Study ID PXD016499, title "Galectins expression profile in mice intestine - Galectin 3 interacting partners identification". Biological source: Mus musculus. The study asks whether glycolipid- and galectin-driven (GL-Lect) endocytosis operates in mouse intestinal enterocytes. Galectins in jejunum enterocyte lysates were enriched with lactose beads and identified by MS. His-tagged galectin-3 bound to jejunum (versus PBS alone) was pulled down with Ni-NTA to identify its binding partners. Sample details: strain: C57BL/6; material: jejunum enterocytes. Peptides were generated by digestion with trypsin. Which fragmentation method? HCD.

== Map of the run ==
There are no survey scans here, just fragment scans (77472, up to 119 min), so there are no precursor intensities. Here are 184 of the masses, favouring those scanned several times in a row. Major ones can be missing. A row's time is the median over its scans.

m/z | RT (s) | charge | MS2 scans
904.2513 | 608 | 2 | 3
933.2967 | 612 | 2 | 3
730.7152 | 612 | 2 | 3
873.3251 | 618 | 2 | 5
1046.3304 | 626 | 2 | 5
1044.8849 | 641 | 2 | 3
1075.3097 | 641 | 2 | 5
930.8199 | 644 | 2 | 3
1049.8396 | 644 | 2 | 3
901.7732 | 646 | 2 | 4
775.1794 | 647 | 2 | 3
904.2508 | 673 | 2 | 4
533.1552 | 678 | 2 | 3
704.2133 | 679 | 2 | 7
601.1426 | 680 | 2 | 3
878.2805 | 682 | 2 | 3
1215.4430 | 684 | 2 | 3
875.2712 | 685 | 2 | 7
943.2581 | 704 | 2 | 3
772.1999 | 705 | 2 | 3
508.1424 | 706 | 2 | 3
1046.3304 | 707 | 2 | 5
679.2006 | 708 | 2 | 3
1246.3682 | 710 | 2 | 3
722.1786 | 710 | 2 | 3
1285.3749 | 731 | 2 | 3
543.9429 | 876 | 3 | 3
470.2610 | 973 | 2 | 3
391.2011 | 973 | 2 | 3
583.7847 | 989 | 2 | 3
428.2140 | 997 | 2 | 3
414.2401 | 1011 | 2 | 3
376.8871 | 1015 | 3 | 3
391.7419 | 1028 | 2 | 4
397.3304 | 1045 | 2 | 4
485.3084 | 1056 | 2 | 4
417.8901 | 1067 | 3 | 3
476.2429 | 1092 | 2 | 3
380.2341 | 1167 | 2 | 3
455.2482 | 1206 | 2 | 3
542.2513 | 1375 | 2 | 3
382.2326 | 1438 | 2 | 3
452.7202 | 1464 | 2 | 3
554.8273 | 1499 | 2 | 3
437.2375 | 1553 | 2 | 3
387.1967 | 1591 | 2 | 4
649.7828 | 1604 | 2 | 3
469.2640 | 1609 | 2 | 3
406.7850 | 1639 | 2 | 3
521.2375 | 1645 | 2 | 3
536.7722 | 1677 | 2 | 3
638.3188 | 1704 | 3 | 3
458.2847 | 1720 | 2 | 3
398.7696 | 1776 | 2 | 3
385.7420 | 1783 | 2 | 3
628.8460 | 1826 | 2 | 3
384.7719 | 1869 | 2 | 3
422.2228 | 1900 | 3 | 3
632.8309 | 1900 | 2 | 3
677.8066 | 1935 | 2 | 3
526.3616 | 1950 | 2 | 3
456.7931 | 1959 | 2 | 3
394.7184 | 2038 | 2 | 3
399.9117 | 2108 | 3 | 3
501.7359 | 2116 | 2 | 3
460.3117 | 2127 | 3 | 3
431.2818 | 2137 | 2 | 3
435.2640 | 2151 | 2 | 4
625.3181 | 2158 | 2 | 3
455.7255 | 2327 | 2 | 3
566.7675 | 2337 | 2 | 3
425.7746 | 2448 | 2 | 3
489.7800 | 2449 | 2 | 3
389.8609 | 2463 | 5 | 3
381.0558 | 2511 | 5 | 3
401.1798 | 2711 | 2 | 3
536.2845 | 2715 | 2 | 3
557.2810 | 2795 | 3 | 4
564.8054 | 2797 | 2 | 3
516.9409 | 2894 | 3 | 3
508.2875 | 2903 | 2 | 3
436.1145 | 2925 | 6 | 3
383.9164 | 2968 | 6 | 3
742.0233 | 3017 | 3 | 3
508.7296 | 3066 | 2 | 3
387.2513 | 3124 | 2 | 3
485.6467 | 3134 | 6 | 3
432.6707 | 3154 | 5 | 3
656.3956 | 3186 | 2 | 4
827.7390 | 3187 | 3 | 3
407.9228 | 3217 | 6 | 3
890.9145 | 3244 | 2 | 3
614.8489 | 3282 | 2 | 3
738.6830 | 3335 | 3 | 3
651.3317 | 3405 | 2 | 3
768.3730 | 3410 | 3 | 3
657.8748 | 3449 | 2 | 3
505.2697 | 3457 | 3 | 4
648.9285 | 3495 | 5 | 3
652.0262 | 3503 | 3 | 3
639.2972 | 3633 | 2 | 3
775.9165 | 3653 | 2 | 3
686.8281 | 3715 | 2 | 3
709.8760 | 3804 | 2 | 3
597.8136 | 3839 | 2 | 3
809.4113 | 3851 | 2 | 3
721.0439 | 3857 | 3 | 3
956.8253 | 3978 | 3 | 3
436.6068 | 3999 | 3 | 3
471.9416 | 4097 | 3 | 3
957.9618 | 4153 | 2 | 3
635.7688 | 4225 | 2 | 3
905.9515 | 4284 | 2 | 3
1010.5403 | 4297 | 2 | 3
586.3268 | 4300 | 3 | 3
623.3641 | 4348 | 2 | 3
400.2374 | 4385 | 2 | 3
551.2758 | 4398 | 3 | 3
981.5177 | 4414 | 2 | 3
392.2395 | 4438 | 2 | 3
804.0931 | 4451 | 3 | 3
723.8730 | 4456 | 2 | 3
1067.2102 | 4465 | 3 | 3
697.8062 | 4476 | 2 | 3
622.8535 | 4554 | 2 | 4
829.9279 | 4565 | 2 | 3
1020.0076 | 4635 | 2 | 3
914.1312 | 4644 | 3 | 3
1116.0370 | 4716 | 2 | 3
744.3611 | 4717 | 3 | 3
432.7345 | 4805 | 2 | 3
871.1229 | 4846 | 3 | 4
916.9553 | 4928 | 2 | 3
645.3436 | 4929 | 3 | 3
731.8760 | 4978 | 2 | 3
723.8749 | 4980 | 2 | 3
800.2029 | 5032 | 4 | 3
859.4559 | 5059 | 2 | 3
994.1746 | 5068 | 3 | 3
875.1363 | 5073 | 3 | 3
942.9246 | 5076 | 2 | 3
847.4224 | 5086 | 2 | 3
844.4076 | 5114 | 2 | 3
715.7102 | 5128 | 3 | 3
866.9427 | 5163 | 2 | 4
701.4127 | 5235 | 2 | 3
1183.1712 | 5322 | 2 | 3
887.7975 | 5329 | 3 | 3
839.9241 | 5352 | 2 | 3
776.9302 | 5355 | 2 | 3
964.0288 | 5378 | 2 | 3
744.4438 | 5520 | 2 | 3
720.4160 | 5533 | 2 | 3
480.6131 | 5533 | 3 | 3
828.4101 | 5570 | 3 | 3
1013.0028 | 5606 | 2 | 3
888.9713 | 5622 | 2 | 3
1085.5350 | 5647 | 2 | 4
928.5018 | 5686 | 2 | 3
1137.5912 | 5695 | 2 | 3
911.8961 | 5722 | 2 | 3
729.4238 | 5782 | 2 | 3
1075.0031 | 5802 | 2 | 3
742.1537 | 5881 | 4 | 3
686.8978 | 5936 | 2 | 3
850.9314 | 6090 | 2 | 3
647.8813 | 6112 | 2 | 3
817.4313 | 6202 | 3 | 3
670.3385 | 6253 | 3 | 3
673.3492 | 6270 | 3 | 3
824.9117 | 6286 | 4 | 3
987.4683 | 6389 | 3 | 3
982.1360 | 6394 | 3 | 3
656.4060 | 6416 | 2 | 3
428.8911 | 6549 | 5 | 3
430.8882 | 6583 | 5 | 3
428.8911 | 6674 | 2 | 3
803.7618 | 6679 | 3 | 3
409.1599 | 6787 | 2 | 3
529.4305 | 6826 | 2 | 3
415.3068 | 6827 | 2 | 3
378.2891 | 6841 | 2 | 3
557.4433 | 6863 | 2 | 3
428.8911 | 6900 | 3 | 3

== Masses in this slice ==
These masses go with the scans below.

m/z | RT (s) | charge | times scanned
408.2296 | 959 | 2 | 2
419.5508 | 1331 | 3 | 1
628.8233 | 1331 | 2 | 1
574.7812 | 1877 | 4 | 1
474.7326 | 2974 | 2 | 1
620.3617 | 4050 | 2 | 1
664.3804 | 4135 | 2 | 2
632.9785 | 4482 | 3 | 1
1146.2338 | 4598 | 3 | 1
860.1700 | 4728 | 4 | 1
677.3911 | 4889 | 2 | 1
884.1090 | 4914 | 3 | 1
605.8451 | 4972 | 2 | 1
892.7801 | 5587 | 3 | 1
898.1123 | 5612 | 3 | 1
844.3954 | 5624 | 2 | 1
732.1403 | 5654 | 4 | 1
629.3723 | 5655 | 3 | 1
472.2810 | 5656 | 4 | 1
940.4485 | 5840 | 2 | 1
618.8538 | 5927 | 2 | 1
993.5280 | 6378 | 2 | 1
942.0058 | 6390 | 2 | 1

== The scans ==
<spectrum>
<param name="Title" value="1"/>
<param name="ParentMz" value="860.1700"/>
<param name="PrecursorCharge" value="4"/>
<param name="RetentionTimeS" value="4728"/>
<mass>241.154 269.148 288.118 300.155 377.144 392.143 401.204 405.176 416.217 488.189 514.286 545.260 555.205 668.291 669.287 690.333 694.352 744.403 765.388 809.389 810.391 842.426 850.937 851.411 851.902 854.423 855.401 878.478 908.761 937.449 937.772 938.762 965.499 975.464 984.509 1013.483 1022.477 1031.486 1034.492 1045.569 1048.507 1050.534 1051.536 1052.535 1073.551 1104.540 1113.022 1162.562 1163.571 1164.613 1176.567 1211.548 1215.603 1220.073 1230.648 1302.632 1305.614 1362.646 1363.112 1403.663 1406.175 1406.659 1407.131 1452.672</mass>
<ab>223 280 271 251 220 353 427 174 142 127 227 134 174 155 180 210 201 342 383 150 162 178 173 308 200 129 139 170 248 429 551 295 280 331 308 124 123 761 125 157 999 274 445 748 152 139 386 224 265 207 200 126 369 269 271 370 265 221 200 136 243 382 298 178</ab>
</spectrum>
Assignment: ITADLLSN(deam)GIDVYPQKEFDEDAEDRLVNEK - moderate
Ions assigned: 288.118 = int. TAD, 300.155 = int. ADL, 392.143 = int. EFD, 401.204 = b4, 514.286 = b5, 851.411 = y21^3, 908.761 = y23^3, 937.772 = y24^3, 975.464 = y25^3, 984.509 = y8-18, 1022.477 = y17-18^2, 1031.486 = y17^2, 1073.551 = y9, 1113.022 = y18^2, 1162.562 = y19^2, 1211.548 = y20-17^2, 1220.073 = y20^2, 1362.646 = y23^2, 1406.175 = y24^2

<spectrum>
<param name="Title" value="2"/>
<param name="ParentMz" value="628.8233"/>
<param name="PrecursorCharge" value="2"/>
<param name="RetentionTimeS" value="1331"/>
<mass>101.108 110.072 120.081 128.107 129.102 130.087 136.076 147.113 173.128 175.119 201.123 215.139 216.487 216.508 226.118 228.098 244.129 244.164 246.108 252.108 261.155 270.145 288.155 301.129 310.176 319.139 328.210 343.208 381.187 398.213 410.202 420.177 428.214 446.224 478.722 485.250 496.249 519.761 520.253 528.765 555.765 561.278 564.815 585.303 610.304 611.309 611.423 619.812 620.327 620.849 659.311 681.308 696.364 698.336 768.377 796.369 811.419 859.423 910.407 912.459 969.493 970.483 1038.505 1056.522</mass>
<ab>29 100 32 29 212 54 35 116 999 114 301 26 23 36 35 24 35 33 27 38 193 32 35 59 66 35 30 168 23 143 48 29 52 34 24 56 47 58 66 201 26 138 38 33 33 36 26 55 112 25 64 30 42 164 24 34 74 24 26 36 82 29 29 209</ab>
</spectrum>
Assignment: SLSGTIHYHNK - very strong
Ions assigned: 101.108 = Imm-K, 110.072 = Imm-H, 129.102 = y1-18, 130.087 = y1-17, 136.076 = Imm-Y, 147.113 = y1, 173.128 = a2, 201.123 = b2, 215.139 = int. TI, 228.098 = int. SGT-18, 244.129 = y2-17, 246.108 = int. SGT, 252.108 = int. HN, 261.155 = y2, 270.145 = b3-18, 288.155 = b3, 301.129 = int. HY, 381.187 = y3-17, 398.213 = y3, 428.214 = b5-18, 446.224 = b5, 485.250 = y8^2, 519.761 = y9-18^2, 520.253 = y9-17^2, 528.765 = y9^2, 555.765 = b10^2, 561.278 = y4, 585.303 = y10^2, 619.812 = prec-18^2, 681.308 = y5-17, 696.364 = b7, 698.336 = y5, 811.419 = y6, 859.423 = b8, 912.459 = y7, 969.493 = y8, 1038.505 = y9-18, 1056.522 = y9

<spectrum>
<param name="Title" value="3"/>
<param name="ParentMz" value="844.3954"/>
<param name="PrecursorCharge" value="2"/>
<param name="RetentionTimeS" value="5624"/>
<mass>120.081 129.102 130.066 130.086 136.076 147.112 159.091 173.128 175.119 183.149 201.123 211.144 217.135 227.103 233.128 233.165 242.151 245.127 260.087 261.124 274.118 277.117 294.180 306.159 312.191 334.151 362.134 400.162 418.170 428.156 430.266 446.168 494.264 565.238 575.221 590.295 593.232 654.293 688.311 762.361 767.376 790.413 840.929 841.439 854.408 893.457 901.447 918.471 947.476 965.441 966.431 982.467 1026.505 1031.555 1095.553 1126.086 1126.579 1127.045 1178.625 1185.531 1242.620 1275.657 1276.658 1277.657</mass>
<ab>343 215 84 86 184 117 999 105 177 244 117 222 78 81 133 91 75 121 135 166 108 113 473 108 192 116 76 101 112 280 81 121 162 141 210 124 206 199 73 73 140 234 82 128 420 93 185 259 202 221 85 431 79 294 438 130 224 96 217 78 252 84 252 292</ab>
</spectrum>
Assignment: DGSWFIQSLC(cam)SM(ox)LK - very strong
Ions assigned: 120.081 = Imm-F, 129.102 = y1-18, 130.086 = y1-17, 147.112 = y1, 159.091 = Imm-W, 173.128 = int. SL-28, 201.123 = int. SL, 242.151 = int. IQ, 260.087 = b3, 261.124 = int. M(ox)L, 274.118 = int. SW, 306.159 = int. WF-28, 334.151 = int. WF, 418.170 = a4, 428.156 = b4-18, 430.266 = y4-64, 446.168 = b4, 494.264 = y4, 565.238 = a5, 575.221 = b5-18, 590.295 = y5-64, 593.232 = b5, 654.293 = y5, 688.311 = b6-18, 767.376 = y6, 790.413 = y7-64, 854.408 = y7, 918.471 = y8-64, 965.441 = y8-17, 982.467 = y8, 1031.555 = y9-64, 1095.553 = y9, 1178.625 = y10-64, 1242.620 = y10

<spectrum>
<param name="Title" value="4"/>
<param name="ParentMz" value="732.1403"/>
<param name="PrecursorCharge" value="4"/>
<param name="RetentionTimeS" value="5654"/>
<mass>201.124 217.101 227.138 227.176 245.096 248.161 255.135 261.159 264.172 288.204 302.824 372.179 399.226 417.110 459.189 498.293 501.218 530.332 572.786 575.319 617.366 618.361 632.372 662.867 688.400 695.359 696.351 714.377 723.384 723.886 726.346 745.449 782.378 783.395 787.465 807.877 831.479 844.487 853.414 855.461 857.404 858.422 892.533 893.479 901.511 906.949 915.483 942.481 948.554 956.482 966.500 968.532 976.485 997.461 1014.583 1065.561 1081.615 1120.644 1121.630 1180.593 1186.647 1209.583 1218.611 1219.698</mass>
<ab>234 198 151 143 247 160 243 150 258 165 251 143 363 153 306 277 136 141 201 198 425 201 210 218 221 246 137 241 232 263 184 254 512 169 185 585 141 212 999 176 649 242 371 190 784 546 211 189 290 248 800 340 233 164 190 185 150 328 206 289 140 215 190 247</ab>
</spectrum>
Assignment: (ac)-TDLEKPSITGHMFDVVVIGGGISGLAAAK - strong
Ions assigned: 201.124 = y2-17, 372.179 = b3, 399.226 = int. PSIT, 501.218 = b4, 530.332 = y6, 617.366 = y7, 787.465 = y9, 807.877 = b14^2, 844.487 = y10, 857.404 = b15^2, 901.511 = y11, 906.949 = b16^2, 956.482 = b17^2, 1014.583 = y12, 1218.611 = b24-17^2

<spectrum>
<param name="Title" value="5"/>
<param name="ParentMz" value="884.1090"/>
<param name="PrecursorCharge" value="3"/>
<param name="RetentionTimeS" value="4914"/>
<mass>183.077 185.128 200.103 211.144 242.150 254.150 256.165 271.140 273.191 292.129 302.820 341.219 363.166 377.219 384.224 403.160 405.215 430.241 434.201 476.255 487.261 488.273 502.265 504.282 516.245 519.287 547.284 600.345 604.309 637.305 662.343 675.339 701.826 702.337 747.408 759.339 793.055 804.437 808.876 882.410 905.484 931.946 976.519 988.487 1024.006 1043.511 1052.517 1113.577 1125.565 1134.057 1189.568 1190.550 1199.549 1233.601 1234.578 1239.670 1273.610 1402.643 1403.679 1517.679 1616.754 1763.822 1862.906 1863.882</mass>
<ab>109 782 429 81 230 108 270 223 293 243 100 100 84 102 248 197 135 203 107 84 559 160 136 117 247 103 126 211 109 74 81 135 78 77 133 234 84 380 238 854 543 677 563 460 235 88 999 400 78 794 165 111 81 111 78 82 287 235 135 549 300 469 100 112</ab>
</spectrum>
Assignment: LAAQYGALVFVDEC(cam)HATGFLGPTGR - very strong
Ions assigned: 185.128 = b2, 200.103 = int. AQ, 242.150 = int. GAL, 256.165 = b3, 271.140 = int. AAQ, 292.129 = int. QY, 341.219 = int. GALV, 363.166 = int. AQY, 384.224 = b4, 405.215 = int. YGAL, 430.241 = y4, 434.201 = int. AAQY, 487.261 = y5, 547.284 = b5, 600.345 = y6, 604.309 = b6, 637.305 = y12^2, 675.339 = b7, 701.826 = y13^2, 747.408 = y7, 759.339 = y14^2, 804.437 = y8, 808.876 = y15^2, 882.410 = y16^2, 905.484 = y9, 931.946 = y17^2, 976.519 = y10, 988.487 = y18^2, 1024.006 = y19^2, 1043.511 = y20-18^2, 1052.517 = y20^2, 1113.577 = y11, 1134.057 = y21^2, 1189.568 = y22-17^2, 1233.601 = y23^2, 1273.610 = y12, 1402.643 = y13, 1517.679 = y14, 1616.754 = y15, 1763.822 = y16

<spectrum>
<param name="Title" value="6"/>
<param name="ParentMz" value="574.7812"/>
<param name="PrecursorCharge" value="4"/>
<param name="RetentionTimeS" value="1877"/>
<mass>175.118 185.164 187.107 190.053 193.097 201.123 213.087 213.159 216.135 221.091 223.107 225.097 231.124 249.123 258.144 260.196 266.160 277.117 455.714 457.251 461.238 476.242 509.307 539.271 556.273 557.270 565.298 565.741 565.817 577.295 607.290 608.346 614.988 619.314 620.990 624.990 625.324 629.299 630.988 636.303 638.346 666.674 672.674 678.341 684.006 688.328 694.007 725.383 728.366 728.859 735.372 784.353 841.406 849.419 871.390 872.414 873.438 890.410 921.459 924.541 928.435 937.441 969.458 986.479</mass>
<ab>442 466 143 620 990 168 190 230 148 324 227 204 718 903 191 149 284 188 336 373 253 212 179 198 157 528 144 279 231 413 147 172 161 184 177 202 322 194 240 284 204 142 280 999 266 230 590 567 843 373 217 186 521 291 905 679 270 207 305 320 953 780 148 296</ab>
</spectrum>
Assignment: unidentified

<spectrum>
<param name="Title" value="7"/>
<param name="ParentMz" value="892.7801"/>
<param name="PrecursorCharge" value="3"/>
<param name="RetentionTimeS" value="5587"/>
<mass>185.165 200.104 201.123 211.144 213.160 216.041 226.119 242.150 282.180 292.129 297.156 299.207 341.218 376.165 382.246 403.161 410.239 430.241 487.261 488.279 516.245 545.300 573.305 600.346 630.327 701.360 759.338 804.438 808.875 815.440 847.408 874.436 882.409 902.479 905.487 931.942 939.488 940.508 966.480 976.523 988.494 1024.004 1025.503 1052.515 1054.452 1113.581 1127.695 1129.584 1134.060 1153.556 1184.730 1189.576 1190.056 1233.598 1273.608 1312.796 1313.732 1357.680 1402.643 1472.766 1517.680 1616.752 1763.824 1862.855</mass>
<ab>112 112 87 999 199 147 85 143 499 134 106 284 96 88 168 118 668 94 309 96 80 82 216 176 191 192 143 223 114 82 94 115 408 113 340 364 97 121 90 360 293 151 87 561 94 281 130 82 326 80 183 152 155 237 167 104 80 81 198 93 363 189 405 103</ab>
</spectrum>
Relative to scan 5, this peptide measures about 26.01 Da heavier. Recurring here: that scan's y16, y16^2, y17^2, y18^2, y19^2, y20^2, y21^2 and y23^2. Moved by the same mass: scan 5's b2 to 211.144, b3 to 282.180, b4 to 410.239, b5 to 573.305, b6 to 630.327.
Assignment: (+26)-LAAQYGALVFVDEC(cam)HATGFLGPTGR - strong
Ions assigned: 185.165 = int. LV-28, 200.104 = int. AQ, 211.144 = b2, 213.160 = int. LV, 242.150 = int. GAL, 282.180 = b3, 292.129 = int. QY, 341.218 = int. GALV, 382.246 = a4, 410.239 = b4, 430.241 = y4, 487.261 = y5, 573.305 = b5, 600.346 = y6, 630.327 = b6, 701.360 = b7, 759.338 = y14^2, 804.438 = y8, 808.875 = y15^2, 882.409 = y16^2, 905.487 = y9, 931.942 = y17^2, 976.523 = y10, 988.494 = y18^2, 1024.004 = y19^2, 1052.515 = y20^2, 1113.581 = y11, 1134.060 = y21^2, 1189.576 = y22-17^2, 1233.598 = y23^2, 1273.608 = y12, 1402.643 = y13, 1517.680 = y14, 1616.752 = y15, 1763.824 = y16, 1862.855 = y17

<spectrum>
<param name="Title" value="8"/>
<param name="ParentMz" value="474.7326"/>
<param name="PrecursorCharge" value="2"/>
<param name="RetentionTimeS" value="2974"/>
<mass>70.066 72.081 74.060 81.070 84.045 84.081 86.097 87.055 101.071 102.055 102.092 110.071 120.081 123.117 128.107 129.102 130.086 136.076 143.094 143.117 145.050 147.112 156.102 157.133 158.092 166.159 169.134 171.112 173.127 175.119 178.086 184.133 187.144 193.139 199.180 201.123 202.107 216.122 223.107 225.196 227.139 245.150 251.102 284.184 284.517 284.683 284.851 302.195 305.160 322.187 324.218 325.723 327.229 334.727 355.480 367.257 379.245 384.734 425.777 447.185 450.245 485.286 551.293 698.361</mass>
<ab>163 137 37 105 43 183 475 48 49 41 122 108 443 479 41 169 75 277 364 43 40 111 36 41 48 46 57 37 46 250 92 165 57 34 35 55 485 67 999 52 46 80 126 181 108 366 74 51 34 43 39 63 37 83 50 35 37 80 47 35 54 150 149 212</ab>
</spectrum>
Assignment: SYFTQFR - very strong
Ions assigned: 74.060 = Imm-T, 84.045 = Imm-Q-17, 101.071 = Imm-Q, 120.081 = Imm-F, 136.076 = Imm-Y, 158.092 = y1-17, 175.119 = y1, 223.107 = a2, 251.102 = b2, 305.160 = y2-17, 322.187 = y2, 450.245 = y3, 551.293 = y4, 698.361 = y5

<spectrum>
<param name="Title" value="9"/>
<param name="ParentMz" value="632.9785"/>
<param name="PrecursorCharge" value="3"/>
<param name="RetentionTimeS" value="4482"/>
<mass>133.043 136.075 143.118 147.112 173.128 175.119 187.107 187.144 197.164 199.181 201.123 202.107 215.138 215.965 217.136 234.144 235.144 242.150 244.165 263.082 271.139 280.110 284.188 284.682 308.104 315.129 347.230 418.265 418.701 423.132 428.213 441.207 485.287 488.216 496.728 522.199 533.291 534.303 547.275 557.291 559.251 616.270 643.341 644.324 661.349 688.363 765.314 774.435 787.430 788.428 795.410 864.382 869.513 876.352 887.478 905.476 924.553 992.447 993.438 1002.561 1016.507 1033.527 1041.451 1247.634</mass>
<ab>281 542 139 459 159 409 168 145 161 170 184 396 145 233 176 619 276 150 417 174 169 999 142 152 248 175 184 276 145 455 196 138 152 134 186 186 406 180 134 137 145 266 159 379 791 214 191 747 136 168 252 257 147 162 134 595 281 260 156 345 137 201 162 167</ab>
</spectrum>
Assignment: C(cam)FDVKDVQMLQDAISK - very strong
Ions assigned: 133.043 = a1, 147.112 = y1, 201.123 = y4-17^2, 234.144 = y2, 242.150 = int. LQ, 280.110 = a2, 308.104 = b2, 315.129 = int. QDA, 347.230 = y3, 418.265 = y4, 423.132 = b3, 428.213 = int. LQDA, 488.216 = b8-17^2, 496.728 = b8^2, 522.199 = b4, 533.291 = y5, 643.341 = y6-18, 644.324 = y6-17, 661.349 = y6, 688.363 = y12^2, 765.314 = b6, 774.435 = y7, 795.410 = y14^2, 864.382 = b7, 905.476 = y8, 992.447 = b8, 1016.507 = y9-17, 1033.527 = y9, 1247.634 = y11

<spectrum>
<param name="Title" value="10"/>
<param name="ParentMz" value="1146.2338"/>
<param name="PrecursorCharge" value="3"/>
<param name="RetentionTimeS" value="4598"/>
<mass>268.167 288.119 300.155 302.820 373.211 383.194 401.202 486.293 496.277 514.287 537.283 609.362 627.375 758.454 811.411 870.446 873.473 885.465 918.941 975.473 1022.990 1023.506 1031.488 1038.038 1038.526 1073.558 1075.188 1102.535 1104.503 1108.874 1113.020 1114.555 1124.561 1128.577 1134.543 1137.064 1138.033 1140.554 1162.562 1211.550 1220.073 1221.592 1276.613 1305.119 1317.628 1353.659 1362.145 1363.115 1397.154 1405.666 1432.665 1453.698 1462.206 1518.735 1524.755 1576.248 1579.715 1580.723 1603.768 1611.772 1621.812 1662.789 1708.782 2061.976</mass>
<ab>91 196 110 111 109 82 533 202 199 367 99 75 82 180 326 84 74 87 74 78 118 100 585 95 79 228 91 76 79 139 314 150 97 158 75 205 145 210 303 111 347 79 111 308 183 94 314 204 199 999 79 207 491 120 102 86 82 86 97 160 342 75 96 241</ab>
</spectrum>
Assignment: ITADLLSNGIDVYPQKEFDEDAEDRLVNEK - very strong
Ions assigned: 268.167 = b3-18, 288.119 = int. TAD, 300.155 = int. ADL, 373.211 = a4, 383.194 = b4-18, 401.202 = b4, 486.293 = a5, 496.277 = b5-18, 514.287 = b5, 537.283 = y9^2, 609.362 = b6-18, 627.375 = b6, 758.454 = y6, 811.411 = b8-17, 873.473 = y7, 885.465 = b9, 918.941 = y15^2, 1022.990 = y17-17^2, 1031.488 = y17^2, 1073.558 = y9, 1104.503 = y18-17^2, 1113.020 = y18^2, 1140.554 = prec-17^3, 1162.562 = y19^2, 1211.550 = y20-17^2, 1220.073 = y20^2, 1276.613 = y21^2, 1305.119 = y22^2, 1317.628 = y11, 1362.145 = y23^2, 1397.154 = y24-17^2, 1405.666 = y24^2, 1432.665 = y12, 1453.698 = y25-17^2, 1462.206 = y25^2, 1518.735 = y26^2, 1576.248 = y27^2, 1579.715 = y13, 1580.723 = y13 isotope, 1611.772 = y28^2, 1708.782 = y14, 2061.976 = y17

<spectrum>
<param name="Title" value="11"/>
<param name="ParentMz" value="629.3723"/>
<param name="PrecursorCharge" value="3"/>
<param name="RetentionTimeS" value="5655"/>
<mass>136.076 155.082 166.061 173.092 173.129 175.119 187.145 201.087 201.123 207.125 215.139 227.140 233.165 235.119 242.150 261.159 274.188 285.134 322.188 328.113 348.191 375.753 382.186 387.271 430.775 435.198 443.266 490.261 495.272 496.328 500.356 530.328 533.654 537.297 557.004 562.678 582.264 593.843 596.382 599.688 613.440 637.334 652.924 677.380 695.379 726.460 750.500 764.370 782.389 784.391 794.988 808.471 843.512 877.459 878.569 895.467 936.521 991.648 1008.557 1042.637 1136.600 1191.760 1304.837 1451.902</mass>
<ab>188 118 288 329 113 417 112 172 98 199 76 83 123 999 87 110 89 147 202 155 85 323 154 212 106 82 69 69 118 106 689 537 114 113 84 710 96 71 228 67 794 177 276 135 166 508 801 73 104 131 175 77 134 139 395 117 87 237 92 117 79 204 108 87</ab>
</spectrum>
Assignment: AEPHFLSILQHLLLVR - very strong
Ions assigned: 173.092 = a2, 173.129 = int. LS-28, 175.119 = y1, 201.087 = b2, 201.123 = int. LS, 207.125 = int. PH-28, 233.165 = int. FL-28, 235.119 = int. PH, 242.150 = int. LQ, 261.159 = int. FL, 274.188 = y2, 285.134 = int. HF, 348.191 = int. FLS, 375.753 = y6^2, 382.186 = int. PHF, 387.271 = y3, 435.198 = b4, 495.272 = int. PHFL, 496.328 = y8^2, 500.356 = y4, 530.328 = y13^3, 562.678 = y14^3, 582.264 = b5, 596.382 = y10^2, 613.440 = y5, 637.334 = b11^2, 652.924 = y11^2, 726.460 = y12^2, 750.500 = y6, 764.370 = b7-18, 782.389 = b7, 794.988 = y13^2, 843.512 = y14^2, 877.459 = b8-18, 895.467 = b8, 991.648 = y8, 1008.557 = b9, 1136.600 = b10, 1191.760 = y10, 1304.837 = y11, 1451.902 = y12

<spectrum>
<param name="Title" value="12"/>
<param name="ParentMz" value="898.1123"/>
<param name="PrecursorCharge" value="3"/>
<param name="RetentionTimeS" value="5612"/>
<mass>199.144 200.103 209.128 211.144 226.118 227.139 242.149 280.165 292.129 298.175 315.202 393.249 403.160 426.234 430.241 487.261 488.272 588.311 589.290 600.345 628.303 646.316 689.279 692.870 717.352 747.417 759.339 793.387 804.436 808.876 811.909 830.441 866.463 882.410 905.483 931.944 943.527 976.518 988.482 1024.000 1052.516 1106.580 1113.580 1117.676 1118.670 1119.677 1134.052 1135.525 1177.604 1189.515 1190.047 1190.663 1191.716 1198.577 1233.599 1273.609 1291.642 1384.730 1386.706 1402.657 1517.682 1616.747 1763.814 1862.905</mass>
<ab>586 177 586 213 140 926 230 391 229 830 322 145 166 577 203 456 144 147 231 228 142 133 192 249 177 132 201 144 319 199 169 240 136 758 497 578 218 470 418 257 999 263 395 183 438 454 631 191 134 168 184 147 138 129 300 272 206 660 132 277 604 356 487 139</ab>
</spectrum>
Against scan 5, this peptide measures about 42.01 Da heavier. Shared peaks include scan 5's y16, y16^2, y17^2, y18^2, y19^2, y20^2, y21^2 and y23^2. Shifted by that mass: that scan's b2 to 227.139, b3 to 298.175, b4 to 426.234, b5 to 589.290, b6 to 646.316.
Assignment: (ac)-LAAQYGALVFVDEC(cam)HATGFLGPTGR - moderate
Ions assigned: 199.144 = a2, 200.103 = int. AQ, 209.128 = b2-18, 227.139 = b2, 242.149 = int. GAL, 280.165 = b3-18, 292.129 = int. QY, 298.175 = b3, 426.234 = b4, 430.241 = y4, 487.261 = y5, 589.290 = b5, 600.345 = y6, 628.303 = b6-18, 646.316 = b6, 717.352 = b7, 747.417 = y7, 759.339 = y14^2, 804.436 = y8, 808.876 = y15^2, 830.441 = b8, 882.410 = y16^2, 905.483 = y9, 931.944 = y17^2, 976.518 = y10, 988.482 = y18^2, 1024.000 = y19^2, 1052.516 = y20^2, 1113.580 = y11, 1134.052 = y21^2, 1233.599 = y23^2, 1273.609 = y12, 1402.657 = y13, 1517.682 = y14, 1616.747 = y15, 1763.814 = y16, 1862.905 = y17

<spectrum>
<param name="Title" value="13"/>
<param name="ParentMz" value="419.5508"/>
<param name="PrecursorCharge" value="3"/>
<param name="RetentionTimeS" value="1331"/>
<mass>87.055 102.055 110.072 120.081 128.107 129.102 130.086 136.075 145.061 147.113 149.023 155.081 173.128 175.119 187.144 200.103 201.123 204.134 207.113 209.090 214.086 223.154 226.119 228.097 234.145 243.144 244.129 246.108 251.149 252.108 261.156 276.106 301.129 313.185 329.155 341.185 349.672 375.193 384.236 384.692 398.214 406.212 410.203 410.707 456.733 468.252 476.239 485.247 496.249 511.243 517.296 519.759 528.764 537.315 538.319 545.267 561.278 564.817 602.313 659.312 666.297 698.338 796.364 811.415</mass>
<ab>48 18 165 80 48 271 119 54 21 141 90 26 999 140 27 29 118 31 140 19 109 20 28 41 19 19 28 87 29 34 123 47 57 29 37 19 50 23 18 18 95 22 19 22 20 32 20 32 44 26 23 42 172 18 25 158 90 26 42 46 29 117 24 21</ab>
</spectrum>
The same neutral mass as scan 2, at another charge and at about the same time. Shared peaks include that scan's y1, y2, y3, y4, y5, y6, y8^2 and y9^2.
Assignment: SLSGTIHYHNK - very strong
Ions assigned: 87.055 = Imm-N, 110.072 = Imm-H, 129.102 = y1-18, 130.086 = y1-17, 136.075 = Imm-Y, 145.061 = int. SG, 147.113 = y1, 173.128 = a2, 201.123 = b2, 223.154 = int. IH-28, 228.097 = int. SGT-18, 243.144 = y2-18, 244.129 = y2-17, 246.108 = int. SGT, 251.149 = int. IH, 252.108 = int. HN, 261.156 = y2, 301.129 = int. HY, 349.672 = y5^2, 398.214 = y3, 406.212 = y6^2, 456.733 = y7^2, 476.239 = y8-18^2, 485.247 = y8^2, 519.759 = y9-18^2, 528.764 = y9^2, 561.278 = y4, 698.338 = y5, 811.415 = y6

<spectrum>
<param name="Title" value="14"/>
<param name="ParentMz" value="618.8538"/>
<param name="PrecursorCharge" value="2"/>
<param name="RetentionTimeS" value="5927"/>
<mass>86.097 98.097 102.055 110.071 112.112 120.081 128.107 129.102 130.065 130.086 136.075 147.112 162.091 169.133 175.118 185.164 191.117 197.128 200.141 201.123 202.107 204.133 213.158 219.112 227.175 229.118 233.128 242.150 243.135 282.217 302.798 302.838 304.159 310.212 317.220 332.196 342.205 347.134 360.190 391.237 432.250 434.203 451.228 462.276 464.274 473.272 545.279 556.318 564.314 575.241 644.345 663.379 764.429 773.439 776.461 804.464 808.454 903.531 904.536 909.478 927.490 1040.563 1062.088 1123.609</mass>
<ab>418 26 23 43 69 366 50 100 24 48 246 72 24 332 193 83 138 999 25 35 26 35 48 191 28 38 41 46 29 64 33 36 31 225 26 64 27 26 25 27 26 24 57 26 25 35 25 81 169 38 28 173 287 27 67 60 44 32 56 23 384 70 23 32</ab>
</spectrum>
Assignment: (+26)-LGIYTVLFER - moderate
Ions assigned: 86.097 = Imm-L/I, 102.055 = Imm-E, 112.112 = a1, 120.081 = Imm-F, 136.075 = Imm-Y, 169.133 = a2, 175.118 = y1, 185.164 = int. VL-28, 197.128 = b2, 201.123 = int. TV, 213.158 = int. VL, 282.217 = a3, 304.159 = y2, 310.212 = b3, 332.196 = y5^2, 434.203 = y3-17, 451.228 = y3, 473.272 = b4, 556.318 = b5-18, 564.314 = y4, 663.379 = y5, 764.429 = y6, 909.478 = y7-18, 927.490 = y7, 1040.563 = y8

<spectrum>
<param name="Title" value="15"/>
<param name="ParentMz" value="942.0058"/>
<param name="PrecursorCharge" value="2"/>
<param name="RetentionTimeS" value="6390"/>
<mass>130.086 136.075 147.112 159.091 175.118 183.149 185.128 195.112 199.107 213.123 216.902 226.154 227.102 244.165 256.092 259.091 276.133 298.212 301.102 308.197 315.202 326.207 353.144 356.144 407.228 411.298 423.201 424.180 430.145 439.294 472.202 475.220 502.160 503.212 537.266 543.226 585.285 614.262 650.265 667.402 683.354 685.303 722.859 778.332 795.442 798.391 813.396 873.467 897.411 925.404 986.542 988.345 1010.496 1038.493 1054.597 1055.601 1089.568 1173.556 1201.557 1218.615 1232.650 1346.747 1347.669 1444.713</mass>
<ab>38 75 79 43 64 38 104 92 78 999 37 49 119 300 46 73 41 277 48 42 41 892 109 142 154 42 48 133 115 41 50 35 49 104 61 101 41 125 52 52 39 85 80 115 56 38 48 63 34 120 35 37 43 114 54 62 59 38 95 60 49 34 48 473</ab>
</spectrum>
Assignment: (ac)-LGLIPEEFFQFLYPK - strong
Ions assigned: 130.086 = y1-17, 136.075 = Imm-Y, 147.112 = y1, 185.128 = a2, 195.112 = b2-18, 199.107 = int. PE-28, 213.123 = b2, 226.154 = y2-18, 227.102 = int. PE, 244.165 = y2, 259.091 = int. EE, 276.133 = int. FQ, 298.212 = a3, 308.197 = b3-18, 326.207 = b3, 356.144 = int. PEE, 407.228 = y3, 411.298 = a4, 423.201 = int. FFQ, 439.294 = b4, 503.212 = int. PEEF, 722.859 = y11^2, 795.442 = y6, 1089.568 = y8, 1218.615 = y9, 1347.669 = y10, 1444.713 = y11

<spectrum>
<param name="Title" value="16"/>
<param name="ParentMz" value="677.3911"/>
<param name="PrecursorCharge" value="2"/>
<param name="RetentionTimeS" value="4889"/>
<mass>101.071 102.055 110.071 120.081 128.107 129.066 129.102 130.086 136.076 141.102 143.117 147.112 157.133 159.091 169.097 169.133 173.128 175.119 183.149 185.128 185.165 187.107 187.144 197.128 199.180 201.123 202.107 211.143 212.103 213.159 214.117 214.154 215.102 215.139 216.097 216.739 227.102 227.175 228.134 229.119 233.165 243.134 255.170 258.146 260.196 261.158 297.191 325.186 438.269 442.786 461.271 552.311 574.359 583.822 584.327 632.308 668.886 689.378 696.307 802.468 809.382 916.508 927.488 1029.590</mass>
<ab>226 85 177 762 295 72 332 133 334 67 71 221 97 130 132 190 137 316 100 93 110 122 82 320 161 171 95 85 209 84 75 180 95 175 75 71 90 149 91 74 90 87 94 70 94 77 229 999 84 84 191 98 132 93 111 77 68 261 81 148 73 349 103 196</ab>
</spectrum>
Assignment: (+26)-LGQLNIDISNIK - strong
Ions assigned: 101.071 = Imm-Q, 129.102 = y1-18, 130.086 = y1-17, 147.112 = y1, 169.133 = a2, 197.128 = b2, 260.196 = y2, 297.191 = a3, 325.186 = b3, 438.269 = b4, 461.271 = y4, 552.311 = b5, 574.359 = y5, 689.378 = y6, 802.468 = y7, 916.508 = y8, 1029.590 = y9

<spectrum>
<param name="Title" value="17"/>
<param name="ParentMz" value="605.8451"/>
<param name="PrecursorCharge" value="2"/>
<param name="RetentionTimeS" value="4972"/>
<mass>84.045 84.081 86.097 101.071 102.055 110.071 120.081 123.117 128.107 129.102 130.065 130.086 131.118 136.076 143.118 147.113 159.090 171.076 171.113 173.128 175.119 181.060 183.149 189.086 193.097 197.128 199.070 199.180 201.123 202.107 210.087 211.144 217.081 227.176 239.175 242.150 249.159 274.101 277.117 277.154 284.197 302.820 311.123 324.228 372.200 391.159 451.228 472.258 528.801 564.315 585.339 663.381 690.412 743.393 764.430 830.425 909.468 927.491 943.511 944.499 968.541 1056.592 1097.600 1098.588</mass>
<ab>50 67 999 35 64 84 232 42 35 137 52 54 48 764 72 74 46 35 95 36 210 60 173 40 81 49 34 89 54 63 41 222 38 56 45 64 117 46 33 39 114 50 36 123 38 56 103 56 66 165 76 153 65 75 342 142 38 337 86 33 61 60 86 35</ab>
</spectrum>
Assignment: LGIYTVLFER - very strong
Ions assigned: 84.045 = Imm-E-18, 86.097 = Imm-L/I, 102.055 = Imm-E, 120.081 = Imm-F, 136.076 = Imm-Y, 143.118 = a2, 171.113 = b2, 173.128 = int. TV-28, 175.119 = y1, 201.123 = int. TV, 249.159 = int. IY-28, 277.117 = int. FE, 277.154 = int. IY, 284.197 = b3, 451.228 = y3, 564.315 = y4, 663.381 = y5, 764.430 = y6, 927.491 = y7, 1097.600 = y9
Probable second peptide in the scan: ESGYPLIILSHGLGGFR, charge 3, m/z 606.00; its peaks: 217.081 = b2, 274.101 = b3, 743.393 = y7, 830.425 = y8, 943.511 = y9, 1056.592 = y10

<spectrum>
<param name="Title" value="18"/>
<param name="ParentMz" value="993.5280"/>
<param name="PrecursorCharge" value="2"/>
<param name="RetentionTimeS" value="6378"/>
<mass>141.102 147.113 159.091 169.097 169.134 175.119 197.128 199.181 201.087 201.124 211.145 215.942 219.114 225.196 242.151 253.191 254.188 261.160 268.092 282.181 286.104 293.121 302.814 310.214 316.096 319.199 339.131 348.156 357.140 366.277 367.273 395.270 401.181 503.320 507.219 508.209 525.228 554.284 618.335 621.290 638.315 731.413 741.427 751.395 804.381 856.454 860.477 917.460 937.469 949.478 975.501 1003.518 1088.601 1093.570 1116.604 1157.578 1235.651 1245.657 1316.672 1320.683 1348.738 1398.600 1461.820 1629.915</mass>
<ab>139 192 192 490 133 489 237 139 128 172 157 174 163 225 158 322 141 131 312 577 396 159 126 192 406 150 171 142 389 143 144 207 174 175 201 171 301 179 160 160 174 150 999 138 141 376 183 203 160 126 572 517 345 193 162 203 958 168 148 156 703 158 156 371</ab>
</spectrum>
Assignment: (ac)-ENAPAIIFIDEIDAIATK - moderate
Ions assigned: 141.102 = int. AP-28, 147.113 = y1, 169.097 = int. AP, 261.160 = int. IF, 268.092 = b2-18, 282.181 = int. PAI, 286.104 = b2, 319.199 = y3, 339.131 = b3-18, 357.140 = b3, 503.320 = y5, 507.219 = b5-18, 508.209 = b5-17, 525.228 = b5, 621.290 = b6-17, 638.315 = b6, 731.413 = y13^2, 751.395 = b7, 860.477 = y8, 975.501 = y9, 1235.651 = y11, 1348.738 = y12, 1461.820 = y13, 1629.915 = y15

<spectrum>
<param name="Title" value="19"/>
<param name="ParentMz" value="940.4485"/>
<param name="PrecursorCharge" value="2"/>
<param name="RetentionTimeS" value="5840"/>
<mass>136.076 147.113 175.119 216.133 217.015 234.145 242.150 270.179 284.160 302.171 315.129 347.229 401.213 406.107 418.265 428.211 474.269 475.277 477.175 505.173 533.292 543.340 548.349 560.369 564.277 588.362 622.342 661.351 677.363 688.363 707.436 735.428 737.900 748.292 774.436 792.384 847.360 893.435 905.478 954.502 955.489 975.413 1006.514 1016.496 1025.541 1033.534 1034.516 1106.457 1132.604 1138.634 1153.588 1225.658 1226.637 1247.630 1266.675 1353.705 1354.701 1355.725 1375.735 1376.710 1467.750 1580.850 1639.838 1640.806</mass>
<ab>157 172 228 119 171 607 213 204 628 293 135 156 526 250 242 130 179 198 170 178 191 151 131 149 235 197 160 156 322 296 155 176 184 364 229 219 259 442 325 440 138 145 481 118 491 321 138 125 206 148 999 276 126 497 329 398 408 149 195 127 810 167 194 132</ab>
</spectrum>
Relative to scan 9, the neutral mass is about 17.03 Da lighter. Shared peaks include that scan's y4, y5, y6, y7, y8, y9, y11 and y12^2. Shifted by that mass: scan 9's b3 to 406.107, b4 to 505.173, b6 to 748.292, b7 to 847.360.
Assignment: C(pyrocam)FDVKDVQMLQDAISK - moderate
Ions assigned: 147.113 = y1, 216.133 = y2-18, 234.145 = y2, 315.129 = int. QDA, 347.229 = y3, 406.107 = b3, 418.265 = y4, 428.211 = int. LQDA, 505.173 = b4, 533.292 = y5, 661.351 = y6, 688.363 = y12^2, 737.900 = y13^2, 748.292 = b6, 774.436 = y7, 847.360 = b7, 905.478 = y8, 1033.534 = y9, 1106.457 = b9, 1132.604 = y10, 1247.630 = y11, 1375.735 = y12

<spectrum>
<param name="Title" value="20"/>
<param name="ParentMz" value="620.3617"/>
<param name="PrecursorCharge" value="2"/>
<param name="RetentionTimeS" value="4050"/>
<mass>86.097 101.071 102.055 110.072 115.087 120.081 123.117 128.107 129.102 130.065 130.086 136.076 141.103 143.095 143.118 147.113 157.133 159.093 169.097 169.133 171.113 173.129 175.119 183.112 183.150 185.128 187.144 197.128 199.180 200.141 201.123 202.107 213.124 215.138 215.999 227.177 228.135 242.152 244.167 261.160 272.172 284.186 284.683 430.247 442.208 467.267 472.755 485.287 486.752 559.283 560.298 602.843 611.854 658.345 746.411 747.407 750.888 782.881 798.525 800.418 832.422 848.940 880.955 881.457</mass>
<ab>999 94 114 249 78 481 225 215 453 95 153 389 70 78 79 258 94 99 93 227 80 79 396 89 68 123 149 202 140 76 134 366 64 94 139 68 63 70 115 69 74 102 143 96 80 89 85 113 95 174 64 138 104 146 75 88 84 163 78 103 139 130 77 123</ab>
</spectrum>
Assignment: no reliable match

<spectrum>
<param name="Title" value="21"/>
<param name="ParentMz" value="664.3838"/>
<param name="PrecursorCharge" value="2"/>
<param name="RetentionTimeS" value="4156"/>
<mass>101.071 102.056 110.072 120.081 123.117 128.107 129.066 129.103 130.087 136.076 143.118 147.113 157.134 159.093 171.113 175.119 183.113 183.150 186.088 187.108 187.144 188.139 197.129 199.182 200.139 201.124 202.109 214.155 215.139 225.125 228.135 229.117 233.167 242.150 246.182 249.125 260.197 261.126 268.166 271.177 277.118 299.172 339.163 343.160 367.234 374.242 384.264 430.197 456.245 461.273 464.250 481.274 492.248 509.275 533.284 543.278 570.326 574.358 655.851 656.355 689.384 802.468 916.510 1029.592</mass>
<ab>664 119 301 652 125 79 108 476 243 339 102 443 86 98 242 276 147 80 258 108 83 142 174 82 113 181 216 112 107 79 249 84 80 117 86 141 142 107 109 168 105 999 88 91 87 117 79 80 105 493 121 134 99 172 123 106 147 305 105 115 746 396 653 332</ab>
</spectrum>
Against scan 16, this peptide measures about 26.01 Da lighter. Recurring here: that scan's y1, y2, y4, y5, y6, y7, y8 and y9. Shifted by that mass: that scan's b2 to 171.113, b3 to 299.172.
Assignment: LGQLNIDISNIK - very strong
Ions assigned: 101.071 = Imm-Q, 129.103 = y1-18, 130.087 = y1-17, 143.118 = a2, 147.113 = y1, 171.113 = b2, 183.113 = int. IS-18, 186.088 = int. GQ, 200.139 = int. LN-28, 201.124 = int. IS, 214.155 = int. QL-28, 228.135 = int. LN, 229.117 = int. ID, 242.150 = int. QL, 260.197 = y2, 271.177 = a3, 299.172 = b3, 343.160 = int. NID, 374.242 = y3, 430.197 = int. DISN, 456.245 = int. LNID, 461.273 = y4, 509.275 = b5-17, 570.326 = y10-18^2, 574.358 = y5, 689.384 = y6, 802.468 = y7, 916.510 = y8, 1029.592 = y9

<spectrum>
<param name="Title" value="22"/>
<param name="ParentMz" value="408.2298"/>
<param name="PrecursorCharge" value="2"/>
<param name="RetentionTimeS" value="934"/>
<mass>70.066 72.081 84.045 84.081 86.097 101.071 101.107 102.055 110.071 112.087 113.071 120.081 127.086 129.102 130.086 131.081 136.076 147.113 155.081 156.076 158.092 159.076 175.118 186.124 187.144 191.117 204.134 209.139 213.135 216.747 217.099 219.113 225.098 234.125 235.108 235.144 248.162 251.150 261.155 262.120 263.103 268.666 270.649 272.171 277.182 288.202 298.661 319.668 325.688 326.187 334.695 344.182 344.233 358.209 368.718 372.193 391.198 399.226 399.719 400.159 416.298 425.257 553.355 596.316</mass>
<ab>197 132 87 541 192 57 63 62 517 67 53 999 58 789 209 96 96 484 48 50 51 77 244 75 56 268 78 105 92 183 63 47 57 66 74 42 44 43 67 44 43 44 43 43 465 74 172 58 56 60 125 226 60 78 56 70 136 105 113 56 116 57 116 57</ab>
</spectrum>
Assignment: unknown

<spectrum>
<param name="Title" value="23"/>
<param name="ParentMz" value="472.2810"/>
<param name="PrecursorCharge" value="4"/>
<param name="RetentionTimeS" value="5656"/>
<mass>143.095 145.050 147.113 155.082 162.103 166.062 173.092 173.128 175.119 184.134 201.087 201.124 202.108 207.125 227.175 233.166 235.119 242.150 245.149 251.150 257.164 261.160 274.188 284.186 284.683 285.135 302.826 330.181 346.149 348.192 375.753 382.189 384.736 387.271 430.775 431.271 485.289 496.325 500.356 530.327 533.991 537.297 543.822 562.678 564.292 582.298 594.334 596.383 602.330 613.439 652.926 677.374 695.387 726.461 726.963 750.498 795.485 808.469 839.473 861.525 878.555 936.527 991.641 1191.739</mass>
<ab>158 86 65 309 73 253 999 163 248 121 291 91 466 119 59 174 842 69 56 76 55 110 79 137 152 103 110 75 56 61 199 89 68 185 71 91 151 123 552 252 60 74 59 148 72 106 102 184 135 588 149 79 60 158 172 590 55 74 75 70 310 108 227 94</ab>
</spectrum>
Same neutral mass as scan 11, in a different charge state and at about the same time. Shared peaks include scan 11's y6^2, y8, y8^2, y10^2, y11^2, y12^2, y13^3 and y14^3.
Assignment: AEPHFLSILQHLLLVR - very strong
Ions assigned: 173.092 = a2, 173.128 = int. LS-28, 175.119 = y1, 201.087 = b2, 201.124 = int. LS, 207.125 = int. PH-28, 227.175 = int. IL, 233.166 = int. FL-28, 235.119 = int. PH, 242.150 = int. LQ, 251.150 = int. HL, 257.164 = y2-17, 261.160 = int. FL, 274.188 = y2, 285.135 = int. HF, 330.181 = int. FLS-18, 348.192 = int. FLS, 375.753 = y6^2, 382.189 = int. PHF, 387.271 = y3, 431.271 = y7-17^2, 496.325 = y8^2, 500.356 = y4, 530.327 = y13^3, 562.678 = y14^3, 596.383 = y10^2, 613.439 = y5, 652.926 = y11^2, 695.387 = int. PHFLSI, 726.461 = y12^2, 726.963 = y12^2 isotope, 750.498 = y6, 861.525 = y7-17, 878.555 = y7, 991.641 = y8

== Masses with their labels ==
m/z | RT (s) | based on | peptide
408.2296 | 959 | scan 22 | unassigned
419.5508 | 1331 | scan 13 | SLSGTIHYHNK
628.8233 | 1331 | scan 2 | SLSGTIHYHNK
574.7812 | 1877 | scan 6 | unassigned
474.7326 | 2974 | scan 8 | SYFTQFR
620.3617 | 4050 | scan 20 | unassigned
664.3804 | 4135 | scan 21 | LGQLNIDISNIK
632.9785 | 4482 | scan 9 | C(cam)FDVKDVQMLQDAISK
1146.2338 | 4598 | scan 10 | ITADLLSNGIDVYPQKEFDEDAEDRLVNEK
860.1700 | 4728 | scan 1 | ITADLLSN(deam)GIDVYPQKEFDEDAEDRLVNEK (uncertain)
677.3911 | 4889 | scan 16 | (+26)-LGQLNIDISNIK
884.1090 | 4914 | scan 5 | LAAQYGALVFVDEC(cam)HATGFLGPTGR
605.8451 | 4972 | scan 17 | LGIYTVLFER
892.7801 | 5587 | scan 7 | (+26)-LAAQYGALVFVDEC(cam)HATGFLGPTGR
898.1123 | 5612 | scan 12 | (ac)-LAAQYGALVFVDEC(cam)HATGFLGPTGR (uncertain)
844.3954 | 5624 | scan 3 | DGSWFIQSLC(cam)SM(ox)LK
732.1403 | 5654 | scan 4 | (ac)-TDLEKPSITGHMFDVVVIGGGISGLAAAK
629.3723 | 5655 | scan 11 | AEPHFLSILQHLLLVR
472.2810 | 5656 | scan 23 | AEPHFLSILQHLLLVR
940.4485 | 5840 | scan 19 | C(pyrocam)FDVKDVQMLQDAISK (uncertain)
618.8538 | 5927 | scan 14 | (+26)-LGIYTVLFER (uncertain)
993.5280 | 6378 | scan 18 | (ac)-ENAPAIIFIDEIDAIATK (uncertain)
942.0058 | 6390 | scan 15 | (ac)-LGLIPEEFFQFLYPK